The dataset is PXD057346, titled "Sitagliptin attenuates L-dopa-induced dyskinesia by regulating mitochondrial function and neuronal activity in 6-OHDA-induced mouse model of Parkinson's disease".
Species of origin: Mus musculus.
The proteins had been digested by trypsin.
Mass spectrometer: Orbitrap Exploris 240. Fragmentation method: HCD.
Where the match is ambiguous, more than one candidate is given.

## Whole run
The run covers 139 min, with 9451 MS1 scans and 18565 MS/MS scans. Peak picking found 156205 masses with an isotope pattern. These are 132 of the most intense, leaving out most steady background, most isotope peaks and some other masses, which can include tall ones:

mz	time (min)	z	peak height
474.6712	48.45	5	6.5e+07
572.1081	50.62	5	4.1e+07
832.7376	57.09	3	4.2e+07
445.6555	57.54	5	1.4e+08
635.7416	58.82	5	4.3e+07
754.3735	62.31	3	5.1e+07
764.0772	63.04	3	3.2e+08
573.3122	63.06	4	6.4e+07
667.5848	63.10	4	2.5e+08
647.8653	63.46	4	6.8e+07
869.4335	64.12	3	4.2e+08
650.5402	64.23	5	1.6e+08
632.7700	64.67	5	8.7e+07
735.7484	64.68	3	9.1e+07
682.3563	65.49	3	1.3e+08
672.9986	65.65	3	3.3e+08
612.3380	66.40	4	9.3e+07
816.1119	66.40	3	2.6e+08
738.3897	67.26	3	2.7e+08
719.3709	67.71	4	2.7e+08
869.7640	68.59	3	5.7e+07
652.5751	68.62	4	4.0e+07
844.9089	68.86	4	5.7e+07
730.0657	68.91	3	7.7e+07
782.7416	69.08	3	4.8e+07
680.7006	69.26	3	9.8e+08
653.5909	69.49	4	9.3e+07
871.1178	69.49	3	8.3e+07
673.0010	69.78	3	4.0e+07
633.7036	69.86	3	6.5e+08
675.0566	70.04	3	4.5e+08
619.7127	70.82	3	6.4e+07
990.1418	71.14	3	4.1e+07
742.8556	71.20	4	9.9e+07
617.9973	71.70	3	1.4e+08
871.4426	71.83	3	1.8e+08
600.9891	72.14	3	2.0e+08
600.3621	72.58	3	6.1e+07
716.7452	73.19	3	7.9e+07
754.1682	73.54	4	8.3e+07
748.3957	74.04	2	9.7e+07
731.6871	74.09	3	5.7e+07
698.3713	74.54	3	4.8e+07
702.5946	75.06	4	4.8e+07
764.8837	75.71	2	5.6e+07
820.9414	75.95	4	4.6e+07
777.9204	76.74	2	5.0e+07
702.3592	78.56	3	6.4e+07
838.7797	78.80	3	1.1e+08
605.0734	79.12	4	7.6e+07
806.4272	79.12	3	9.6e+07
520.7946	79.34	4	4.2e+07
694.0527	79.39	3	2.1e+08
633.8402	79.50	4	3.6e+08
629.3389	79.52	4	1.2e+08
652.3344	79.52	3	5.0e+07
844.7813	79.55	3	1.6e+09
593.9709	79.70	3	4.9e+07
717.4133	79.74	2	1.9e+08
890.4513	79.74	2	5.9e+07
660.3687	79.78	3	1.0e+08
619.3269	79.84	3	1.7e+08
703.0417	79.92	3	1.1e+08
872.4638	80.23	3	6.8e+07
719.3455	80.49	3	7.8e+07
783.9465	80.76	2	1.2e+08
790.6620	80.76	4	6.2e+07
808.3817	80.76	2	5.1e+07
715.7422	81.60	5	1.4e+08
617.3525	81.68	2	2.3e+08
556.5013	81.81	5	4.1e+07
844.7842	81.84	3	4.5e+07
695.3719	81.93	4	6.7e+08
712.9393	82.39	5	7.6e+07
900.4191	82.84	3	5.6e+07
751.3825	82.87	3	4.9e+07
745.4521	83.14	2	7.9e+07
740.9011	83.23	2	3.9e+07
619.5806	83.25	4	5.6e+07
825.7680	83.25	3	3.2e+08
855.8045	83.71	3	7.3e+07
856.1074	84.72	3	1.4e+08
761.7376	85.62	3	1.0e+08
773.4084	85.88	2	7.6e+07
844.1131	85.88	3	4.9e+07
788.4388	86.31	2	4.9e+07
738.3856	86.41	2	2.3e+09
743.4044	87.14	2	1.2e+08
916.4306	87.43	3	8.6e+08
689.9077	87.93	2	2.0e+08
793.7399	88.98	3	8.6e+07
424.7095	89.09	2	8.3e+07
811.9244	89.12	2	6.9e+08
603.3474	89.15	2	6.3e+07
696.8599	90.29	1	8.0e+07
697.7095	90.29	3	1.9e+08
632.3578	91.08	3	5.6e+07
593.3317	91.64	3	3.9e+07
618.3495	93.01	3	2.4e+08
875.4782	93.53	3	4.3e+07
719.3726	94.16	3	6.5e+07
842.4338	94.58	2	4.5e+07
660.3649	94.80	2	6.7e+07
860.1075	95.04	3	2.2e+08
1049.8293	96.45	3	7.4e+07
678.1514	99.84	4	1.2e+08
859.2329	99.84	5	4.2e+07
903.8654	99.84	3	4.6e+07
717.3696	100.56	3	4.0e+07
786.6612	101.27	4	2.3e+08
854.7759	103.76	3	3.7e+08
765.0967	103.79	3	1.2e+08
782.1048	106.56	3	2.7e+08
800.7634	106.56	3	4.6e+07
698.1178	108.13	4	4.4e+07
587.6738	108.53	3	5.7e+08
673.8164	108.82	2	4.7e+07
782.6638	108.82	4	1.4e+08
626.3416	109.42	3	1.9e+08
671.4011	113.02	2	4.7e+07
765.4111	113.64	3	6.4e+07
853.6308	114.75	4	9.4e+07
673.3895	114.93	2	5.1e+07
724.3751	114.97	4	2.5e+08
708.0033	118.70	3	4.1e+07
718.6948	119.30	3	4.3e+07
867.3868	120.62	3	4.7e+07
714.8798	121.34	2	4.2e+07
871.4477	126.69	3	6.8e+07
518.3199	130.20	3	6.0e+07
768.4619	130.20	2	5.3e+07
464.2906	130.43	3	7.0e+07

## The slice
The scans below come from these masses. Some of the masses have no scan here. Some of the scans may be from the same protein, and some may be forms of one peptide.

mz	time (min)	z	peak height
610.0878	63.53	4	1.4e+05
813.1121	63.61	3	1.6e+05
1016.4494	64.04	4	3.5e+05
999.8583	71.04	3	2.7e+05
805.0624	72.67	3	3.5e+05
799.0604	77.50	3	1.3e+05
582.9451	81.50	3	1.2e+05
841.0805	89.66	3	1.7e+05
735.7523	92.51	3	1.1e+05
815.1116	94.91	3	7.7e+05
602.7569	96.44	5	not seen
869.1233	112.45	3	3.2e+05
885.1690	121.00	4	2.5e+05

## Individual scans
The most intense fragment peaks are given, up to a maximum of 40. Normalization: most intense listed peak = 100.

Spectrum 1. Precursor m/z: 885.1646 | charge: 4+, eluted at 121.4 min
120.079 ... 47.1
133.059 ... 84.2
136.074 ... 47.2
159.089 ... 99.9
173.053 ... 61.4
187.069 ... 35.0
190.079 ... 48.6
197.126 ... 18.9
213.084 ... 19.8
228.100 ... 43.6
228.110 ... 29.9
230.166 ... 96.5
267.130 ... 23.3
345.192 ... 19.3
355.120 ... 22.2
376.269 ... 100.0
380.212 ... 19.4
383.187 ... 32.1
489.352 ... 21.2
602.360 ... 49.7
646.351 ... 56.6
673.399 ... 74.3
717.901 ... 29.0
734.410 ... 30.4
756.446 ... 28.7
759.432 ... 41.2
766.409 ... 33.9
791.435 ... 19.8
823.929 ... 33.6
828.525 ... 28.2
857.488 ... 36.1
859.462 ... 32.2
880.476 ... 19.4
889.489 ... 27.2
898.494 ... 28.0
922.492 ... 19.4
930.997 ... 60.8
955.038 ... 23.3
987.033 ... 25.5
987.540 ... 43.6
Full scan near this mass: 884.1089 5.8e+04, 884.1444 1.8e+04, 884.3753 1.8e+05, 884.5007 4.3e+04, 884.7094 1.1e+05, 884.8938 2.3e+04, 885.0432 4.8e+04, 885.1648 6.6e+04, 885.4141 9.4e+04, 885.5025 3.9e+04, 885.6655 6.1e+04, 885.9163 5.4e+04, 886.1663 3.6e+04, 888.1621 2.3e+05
Fragment ions: 133.06 = y1 | 190.08 = y2 | 345.19 = b1 | 646.35 = b4 | 759.43 = b5 | 766.41 = b11(2+) | 987.03 = b15(2+) | 173.05 = y2-17 | 159.09 = imm W | 230.17 = cleaved tag | 987.54 = b15(2+) iso1
Rank 1: [TMT6plex]-DSTLIM[Oxidation]QLLRDNLTLWTSDQQDEEAGEGN
Confidence: probable, 90%

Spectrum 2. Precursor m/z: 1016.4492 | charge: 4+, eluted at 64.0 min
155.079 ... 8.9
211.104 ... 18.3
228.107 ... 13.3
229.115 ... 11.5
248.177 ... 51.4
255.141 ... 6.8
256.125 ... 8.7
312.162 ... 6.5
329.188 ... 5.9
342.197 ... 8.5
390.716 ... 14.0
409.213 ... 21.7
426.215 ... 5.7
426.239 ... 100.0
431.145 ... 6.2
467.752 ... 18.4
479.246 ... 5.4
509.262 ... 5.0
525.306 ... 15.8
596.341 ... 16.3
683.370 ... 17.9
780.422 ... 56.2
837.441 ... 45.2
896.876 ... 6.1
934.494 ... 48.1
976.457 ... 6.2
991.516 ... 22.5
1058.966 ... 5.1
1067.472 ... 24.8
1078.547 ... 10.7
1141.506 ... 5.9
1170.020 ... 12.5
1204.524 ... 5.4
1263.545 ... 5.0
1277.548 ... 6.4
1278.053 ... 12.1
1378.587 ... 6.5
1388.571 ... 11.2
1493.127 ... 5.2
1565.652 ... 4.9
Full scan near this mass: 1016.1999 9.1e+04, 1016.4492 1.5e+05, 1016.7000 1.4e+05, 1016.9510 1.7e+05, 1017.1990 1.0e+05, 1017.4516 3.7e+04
Fragment ions: none
Rank 1: unknown

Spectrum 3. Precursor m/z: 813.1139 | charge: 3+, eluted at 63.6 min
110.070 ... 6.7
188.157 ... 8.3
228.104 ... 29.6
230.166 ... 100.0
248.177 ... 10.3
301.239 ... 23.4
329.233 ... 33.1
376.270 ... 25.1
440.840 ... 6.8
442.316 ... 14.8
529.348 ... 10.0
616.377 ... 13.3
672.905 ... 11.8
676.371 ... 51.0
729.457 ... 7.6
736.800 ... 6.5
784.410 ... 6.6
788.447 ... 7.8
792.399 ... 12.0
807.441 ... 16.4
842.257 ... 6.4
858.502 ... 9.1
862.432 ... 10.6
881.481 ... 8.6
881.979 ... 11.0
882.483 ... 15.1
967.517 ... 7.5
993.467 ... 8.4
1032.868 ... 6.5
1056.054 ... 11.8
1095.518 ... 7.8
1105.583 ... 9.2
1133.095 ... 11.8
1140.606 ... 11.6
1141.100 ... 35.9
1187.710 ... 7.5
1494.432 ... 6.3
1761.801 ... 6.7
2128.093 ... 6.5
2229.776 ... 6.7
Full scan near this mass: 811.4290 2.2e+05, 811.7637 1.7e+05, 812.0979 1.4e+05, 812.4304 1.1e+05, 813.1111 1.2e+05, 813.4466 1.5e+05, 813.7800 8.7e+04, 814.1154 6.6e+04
Fragment ions: 376.27 = y1 | 676.37 = y4 | 862.43 = y6 | 993.47 = y7 | 329.23 = b1 | 442.32 = b2 | 529.35 = b3 | 616.38 = b4 | 729.46 = b5 | 858.50 = b6 | 788.45 = b10(2+) | 881.48 = b12(2+) | 301.24 = a1 | 807.44 = precursor-17(3+) | 230.17 = cleaved tag | 881.98 = b12(2+) iso1 | 882.48 = b12(2+) iso2
Rank 1: [TMT6plex]-VISSIEQK[TMT6plex]TMADGNEK[TMT6plex]
Confidence: secure, 99%

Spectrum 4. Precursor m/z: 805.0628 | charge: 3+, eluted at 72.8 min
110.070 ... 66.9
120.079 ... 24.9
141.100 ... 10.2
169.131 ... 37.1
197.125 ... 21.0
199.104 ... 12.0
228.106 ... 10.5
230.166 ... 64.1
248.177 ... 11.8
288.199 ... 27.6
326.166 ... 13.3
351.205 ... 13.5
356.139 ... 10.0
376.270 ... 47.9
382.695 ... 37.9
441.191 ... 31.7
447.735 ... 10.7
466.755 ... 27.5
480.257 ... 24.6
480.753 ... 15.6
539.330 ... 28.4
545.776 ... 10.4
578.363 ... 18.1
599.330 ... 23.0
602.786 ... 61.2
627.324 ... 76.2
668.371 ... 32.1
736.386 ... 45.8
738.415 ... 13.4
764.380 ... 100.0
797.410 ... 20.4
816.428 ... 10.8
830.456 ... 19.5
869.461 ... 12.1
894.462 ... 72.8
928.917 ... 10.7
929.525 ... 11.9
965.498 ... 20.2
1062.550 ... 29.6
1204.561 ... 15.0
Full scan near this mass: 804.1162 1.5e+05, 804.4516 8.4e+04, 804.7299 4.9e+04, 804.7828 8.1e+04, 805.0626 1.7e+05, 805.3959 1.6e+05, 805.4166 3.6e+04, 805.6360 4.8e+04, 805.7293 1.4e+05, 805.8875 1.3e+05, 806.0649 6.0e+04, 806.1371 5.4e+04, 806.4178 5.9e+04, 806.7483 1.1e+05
Fragment ions: 376.27 = y1 | 539.33 = y2 | 668.37 = y3 | 797.41 = y4 | 894.46 = y5 | 447.74 = y5(2+) | 965.50 = y6 | 1062.55 = y7 | 480.26 = b2 | 627.32 = b3 | 764.38 = b4 | 382.70 = b4(2+) | 480.75 = b6(2+) | 1204.56 = b8 | 602.79 = b8(2+) | 928.92 = b14-18(2+) | 599.33 = a3 | 736.39 = a4 | 169.13 = int. PV-28 | 197.13 = int. PV | 326.17 = int. PVE | 356.14 = int. PEE | 441.19 = int. PVED | 110.07 = imm H | 120.08 = imm F | 230.17 = cleaved tag
Rank 1: [TMT6plex]-YSFHPVEDFPAPEEYK[TMT6plex]
Confidence: secure, 99%

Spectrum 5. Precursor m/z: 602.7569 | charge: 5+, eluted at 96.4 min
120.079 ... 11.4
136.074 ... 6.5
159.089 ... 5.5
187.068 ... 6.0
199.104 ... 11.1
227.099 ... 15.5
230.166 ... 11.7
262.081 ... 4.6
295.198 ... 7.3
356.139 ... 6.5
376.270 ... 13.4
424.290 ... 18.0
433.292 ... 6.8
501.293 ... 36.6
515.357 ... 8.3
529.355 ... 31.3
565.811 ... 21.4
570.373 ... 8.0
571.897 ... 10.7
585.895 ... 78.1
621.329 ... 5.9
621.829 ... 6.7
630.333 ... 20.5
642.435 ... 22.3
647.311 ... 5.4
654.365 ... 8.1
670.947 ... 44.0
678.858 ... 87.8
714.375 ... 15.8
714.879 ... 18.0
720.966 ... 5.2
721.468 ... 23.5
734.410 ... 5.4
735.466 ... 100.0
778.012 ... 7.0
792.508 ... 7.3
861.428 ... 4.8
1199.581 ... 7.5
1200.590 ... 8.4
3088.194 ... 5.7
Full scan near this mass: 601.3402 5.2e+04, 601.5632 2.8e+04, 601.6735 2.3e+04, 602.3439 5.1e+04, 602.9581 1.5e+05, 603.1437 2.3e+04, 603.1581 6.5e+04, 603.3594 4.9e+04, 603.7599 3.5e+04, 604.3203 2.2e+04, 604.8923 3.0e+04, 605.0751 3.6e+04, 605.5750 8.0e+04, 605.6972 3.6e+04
Fragment ions: 376.27 = y1 | 433.29 = y2 | 295.20 = y3(2+) | 501.29 = y7(2+) | 565.81 = y8(2+) | 630.33 = y9(2+) | 678.86 = y10(2+) | 714.38 = y11(2+) | 424.29 = b3(2+) | 529.36 = b5(2+) | 585.90 = b6(2+) | 642.44 = b7(2+) | 670.95 = b8(2+) | 735.47 = b9(2+) | 621.33 = y9-18(2+) | 187.07 = int. GE | 199.10 = int. PE-28 | 227.10 = int. PE | 356.14 = int. PEE | 120.08 = imm F | 230.17 = cleaved tag | 621.83 = y9-18(2+) iso1 | 714.88 = y11(2+) iso1
Rank 1: [TMT6plex]-FLK[TMT6plex]PLLIGELAPEEPSLDRGK[TMT6plex]
Confidence: secure, 99%

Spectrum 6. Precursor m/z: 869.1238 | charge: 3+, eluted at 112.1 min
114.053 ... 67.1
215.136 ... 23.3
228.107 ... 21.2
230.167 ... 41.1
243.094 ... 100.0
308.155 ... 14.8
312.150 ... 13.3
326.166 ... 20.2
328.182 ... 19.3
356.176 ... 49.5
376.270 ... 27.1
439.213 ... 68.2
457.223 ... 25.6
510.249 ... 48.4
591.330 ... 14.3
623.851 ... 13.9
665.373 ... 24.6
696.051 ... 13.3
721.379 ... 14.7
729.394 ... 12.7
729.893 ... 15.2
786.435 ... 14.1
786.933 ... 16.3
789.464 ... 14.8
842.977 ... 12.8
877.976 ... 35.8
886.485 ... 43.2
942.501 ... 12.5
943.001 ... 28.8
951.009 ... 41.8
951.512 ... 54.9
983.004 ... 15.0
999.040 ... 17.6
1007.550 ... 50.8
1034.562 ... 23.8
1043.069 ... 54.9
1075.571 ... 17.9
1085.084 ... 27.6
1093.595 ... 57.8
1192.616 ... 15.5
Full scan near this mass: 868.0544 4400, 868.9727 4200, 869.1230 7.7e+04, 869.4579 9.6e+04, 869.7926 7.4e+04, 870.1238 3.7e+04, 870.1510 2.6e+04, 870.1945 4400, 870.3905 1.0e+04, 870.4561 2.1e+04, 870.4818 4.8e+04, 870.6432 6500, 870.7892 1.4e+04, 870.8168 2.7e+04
Fragment ions: 376.27 = y1 | 789.46 = y5 | 623.85 = y9(2+) | 983.00 = y15(2+) | 114.05 = b1 | 243.09 = b2 | 356.18 = b3 | 457.22 = b4 | 951.01 = y15-64(2+) | 439.21 = b4-18 | 510.25 = b5-18 | 328.18 = a3 | 230.17 = cleaved tag | 951.51 = y15-64(2+) iso1
Rank 1: [Acetyl]-AELTALESLIEM[Oxidation]GFPRGRAEK[TMT6plex]
Confidence: probable, 90%

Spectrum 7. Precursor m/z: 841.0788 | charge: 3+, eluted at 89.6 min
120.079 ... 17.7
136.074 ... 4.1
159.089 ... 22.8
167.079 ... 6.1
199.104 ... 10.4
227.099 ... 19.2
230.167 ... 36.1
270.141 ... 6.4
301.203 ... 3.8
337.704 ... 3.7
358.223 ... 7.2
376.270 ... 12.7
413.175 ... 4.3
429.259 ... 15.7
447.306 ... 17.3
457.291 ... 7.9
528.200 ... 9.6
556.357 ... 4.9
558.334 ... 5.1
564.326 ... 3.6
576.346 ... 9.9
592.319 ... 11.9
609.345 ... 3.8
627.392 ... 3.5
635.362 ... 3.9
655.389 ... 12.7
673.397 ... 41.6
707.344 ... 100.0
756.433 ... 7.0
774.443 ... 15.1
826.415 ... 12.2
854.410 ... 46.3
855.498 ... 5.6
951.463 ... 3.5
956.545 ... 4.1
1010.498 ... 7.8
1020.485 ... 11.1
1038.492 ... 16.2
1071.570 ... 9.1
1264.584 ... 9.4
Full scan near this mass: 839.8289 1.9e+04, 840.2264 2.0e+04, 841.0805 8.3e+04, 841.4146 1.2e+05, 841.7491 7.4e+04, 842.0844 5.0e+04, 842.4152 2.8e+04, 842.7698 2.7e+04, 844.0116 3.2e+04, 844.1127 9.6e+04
Fragment ions: none
Rank 1: none found

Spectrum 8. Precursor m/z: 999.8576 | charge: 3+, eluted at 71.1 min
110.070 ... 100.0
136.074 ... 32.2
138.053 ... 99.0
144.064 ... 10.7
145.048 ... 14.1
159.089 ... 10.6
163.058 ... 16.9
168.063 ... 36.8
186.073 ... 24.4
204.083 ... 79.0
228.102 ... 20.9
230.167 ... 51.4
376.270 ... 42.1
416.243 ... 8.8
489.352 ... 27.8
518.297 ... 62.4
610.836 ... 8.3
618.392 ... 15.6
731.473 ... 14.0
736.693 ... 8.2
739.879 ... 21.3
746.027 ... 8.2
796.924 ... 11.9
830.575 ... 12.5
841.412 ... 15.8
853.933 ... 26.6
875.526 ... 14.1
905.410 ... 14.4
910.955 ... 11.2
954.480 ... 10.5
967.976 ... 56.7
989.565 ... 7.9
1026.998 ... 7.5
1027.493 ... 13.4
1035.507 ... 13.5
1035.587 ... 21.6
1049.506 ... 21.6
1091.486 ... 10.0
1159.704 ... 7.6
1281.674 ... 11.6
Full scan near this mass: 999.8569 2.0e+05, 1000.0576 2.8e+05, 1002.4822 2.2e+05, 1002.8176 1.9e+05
Fragment ions: 376.27 = y1 | 830.58 = y3 | 1159.70 = y6 | 905.41 = b6 | 1091.49 = b7 | 841.41 = b6-64 | 1027.49 = b7-64 | 159.09 = imm W | 230.17 = cleaved tag
Rank 1: [TMT6plex]-QVDEGM[Oxidation]WPPPN[Deamidated]NLLNQSPK[TMT6plex]K[TMT6plex] picked at isotope +1
Confidence: outside chance, 30%
Lower-ranked matches: [TMT6plex]-QVDEGM[Oxidation]WPPPNN[Deamidated]LLNQSPK[TMT6plex]K[TMT6plex] picked at isotope +1 - outside chance, 30%; [TMT6plex]-QVDEGM[Oxidation]WPPPNNLLNQSPK[TMT6plex]K[TMT6plex] picked at isotope +2 - outside chance, 5%; none of these - outside chance, 35%
Deamidation and a 13C precursor both add about 1 Da.

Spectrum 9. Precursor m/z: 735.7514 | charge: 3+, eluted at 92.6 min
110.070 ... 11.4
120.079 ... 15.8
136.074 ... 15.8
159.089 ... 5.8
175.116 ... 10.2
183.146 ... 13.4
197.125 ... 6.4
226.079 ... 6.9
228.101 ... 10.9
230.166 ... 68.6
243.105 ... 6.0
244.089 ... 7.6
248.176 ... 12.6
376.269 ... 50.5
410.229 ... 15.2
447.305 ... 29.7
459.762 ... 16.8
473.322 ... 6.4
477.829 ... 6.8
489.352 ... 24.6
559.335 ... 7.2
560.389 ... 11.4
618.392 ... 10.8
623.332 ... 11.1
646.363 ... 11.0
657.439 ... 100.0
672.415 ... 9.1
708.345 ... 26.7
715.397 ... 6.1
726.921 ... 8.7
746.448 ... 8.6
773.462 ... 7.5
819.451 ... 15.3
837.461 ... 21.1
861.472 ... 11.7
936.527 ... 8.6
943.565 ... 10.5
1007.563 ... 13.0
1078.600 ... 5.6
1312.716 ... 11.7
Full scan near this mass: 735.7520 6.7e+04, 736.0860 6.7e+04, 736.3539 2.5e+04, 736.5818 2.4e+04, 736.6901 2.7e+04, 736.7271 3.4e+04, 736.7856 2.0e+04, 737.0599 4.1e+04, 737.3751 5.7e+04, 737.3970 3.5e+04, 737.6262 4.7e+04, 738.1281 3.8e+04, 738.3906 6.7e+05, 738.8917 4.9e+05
Fragment ions: 376.27 = y1 | 447.31 = y2 | 560.39 = y3 | 657.44 = y4 | 623.33 = b3 | 837.46 = b5 | 936.53 = b6 | 1007.56 = b7 | 1078.60 = b8 | 559.34 = b3-64 | 672.42 = b4-64 | 773.46 = b5-64 | 819.45 = b5-18 | 943.57 = b7-64 | 197.13 = int. VP | 226.08 = int. EN-18 | 243.11 = int. NQ | 244.09 = int. EN | 120.08 = imm F | 230.17 = cleaved tag
Rank 1: [TMT6plex]-M[Oxidation]FVLTVAAENQVPLAK[TMT6plex]
Confidence: secure, 99%

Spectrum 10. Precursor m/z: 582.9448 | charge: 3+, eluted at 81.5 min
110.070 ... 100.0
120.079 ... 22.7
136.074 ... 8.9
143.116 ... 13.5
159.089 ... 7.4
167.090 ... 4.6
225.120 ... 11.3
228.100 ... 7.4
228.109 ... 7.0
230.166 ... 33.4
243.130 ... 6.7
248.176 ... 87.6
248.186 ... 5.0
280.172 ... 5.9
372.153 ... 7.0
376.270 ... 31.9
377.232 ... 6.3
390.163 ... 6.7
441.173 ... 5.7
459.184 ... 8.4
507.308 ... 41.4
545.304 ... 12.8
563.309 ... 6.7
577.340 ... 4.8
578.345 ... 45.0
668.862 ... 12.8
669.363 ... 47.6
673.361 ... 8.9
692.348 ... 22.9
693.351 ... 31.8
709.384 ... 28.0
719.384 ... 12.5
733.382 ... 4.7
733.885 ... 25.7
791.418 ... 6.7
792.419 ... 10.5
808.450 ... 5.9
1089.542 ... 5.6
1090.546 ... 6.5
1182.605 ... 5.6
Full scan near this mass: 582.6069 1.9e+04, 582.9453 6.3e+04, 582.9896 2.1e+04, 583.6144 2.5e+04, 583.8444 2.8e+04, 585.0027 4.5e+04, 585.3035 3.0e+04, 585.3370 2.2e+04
Fragment ions: 376.27 = y1 | 507.31 = y2 | 578.35 = y3 | 709.38 = y4 | 808.45 = y5 | 243.13 = b2 | 390.16 = b3 | 791.42 = y5-17 | 1090.55 = y9-17 | 225.12 = b2-18 | 372.15 = b3-18 | 459.18 = b4-18 | 136.07 = imm Y | 230.17 = cleaved tag
Rank 1: [Acetyl]-SIM[Oxidation]SYNGGAVMAMK[TMT6plex]
Confidence: secure, 99%

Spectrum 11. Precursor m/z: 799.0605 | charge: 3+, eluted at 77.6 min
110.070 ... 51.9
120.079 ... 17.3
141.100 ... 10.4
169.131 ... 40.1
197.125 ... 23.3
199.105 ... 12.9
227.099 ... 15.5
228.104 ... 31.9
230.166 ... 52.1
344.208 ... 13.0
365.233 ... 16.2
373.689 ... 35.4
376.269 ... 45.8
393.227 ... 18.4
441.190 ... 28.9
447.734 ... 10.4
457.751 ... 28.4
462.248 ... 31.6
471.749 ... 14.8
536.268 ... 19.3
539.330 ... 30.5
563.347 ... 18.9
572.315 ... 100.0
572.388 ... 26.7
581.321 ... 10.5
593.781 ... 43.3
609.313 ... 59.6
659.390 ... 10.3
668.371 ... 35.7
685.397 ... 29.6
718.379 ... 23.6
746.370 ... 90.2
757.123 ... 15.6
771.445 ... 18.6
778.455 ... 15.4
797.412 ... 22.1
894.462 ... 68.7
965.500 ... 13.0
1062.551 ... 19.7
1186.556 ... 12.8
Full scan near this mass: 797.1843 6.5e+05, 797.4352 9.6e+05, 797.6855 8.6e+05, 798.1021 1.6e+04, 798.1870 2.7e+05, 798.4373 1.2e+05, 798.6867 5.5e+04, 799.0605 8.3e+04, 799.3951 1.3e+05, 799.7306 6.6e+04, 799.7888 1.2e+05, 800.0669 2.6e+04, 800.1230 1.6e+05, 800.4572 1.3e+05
Against scan 4, this peptide measures about 18.01 Da lighter. The peaks in common include that scan's y1, y2, y3, y4, y5, y5(2+), y6 and y7. Shifted by that mass, divided by the ion's charge: scan 4's b2 to 462.25, b3 to 609.31, b4 to 746.37, b4(2+) to 373.69, b6(2+) to 471.75.
Fragment ions: 376.27 = y1 | 539.33 = y2 | 668.37 = y3 | 797.41 = y4 | 894.46 = y5 | 447.73 = y5(2+) | 965.50 = y6 | 1062.55 = y7 | 393.23 = b1 | 462.25 = b2 | 609.31 = b3 | 746.37 = b4 | 373.69 = b4(2+) | 471.75 = b6(2+) | 536.27 = b7(2+) | 1186.56 = b8 | 593.78 = b8(2+) | 365.23 = a1 | 581.32 = a3 | 718.38 = a4 | 169.13 = int. PV-28 | 197.13 = int. PV | 199.11 = int. PE-28 | 227.10 = int. PE | 441.19 = int. PVED | 110.07 = imm H | 120.08 = imm F | 230.17 = cleaved tag
Rank 1: [TMT6plex]-YS[Dehydrated]FHPVEDFPAPEEYK[TMT6plex]
Confidence: probable, 90%

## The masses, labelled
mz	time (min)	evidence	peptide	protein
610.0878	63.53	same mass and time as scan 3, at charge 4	[TMT6plex]-VISSIEQK[TMT6plex]TMADGNEK[TMT6plex]	Ywhah
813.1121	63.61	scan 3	[TMT6plex]-VISSIEQK[TMT6plex]TMADGNEK[TMT6plex]	Ywhah
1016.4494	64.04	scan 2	unlabelled	-
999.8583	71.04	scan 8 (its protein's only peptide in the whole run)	[TMT6plex]-QVDEGM[Oxidation]WPPPN[Deamidated]NLLNQSPK[TMT6plex]K[TMT6plex] picked at isotope +1 (only a guess)	Srcin1, if the peptide is right (rests on one peptide)
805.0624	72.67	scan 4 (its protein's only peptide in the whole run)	[TMT6plex]-YSFHPVEDFPAPEEYK[TMT6plex]	Wipf2 (rests on one peptide)
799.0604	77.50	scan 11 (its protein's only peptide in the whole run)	[TMT6plex]-YS[Dehydrated]FHPVEDFPAPEEYK[TMT6plex]	Wipf2 (rests on one peptide)
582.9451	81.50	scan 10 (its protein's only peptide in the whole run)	[Acetyl]-SIM[Oxidation]SYNGGAVMAMK[TMT6plex]	Psmb3 (rests on one peptide)
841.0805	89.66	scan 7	unlabelled	-
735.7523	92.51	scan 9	[TMT6plex]-M[Oxidation]FVLTVAAENQVPLAK[TMT6plex]	Cdh2
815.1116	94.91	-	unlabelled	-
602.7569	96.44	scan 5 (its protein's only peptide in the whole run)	[TMT6plex]-FLK[TMT6plex]PLLIGELAPEEPSLDRGK[TMT6plex]	Fads2 (rests on one peptide)
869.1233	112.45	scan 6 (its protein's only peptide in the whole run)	[Acetyl]-AELTALESLIEM[Oxidation]GFPRGRAEK[TMT6plex]	Ubxn1 (rests on one peptide)
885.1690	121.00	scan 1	[TMT6plex]-DSTLIM[Oxidation]QLLRDNLTLWTSDQQDEEAGEGN	Ywhah

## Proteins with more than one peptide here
- Scans 1 and 3: 2 peptides of 14-3-3 protein eta (Ywhah, P68510). These scans cover residues 62-77 and 218-246 of its 246 residues.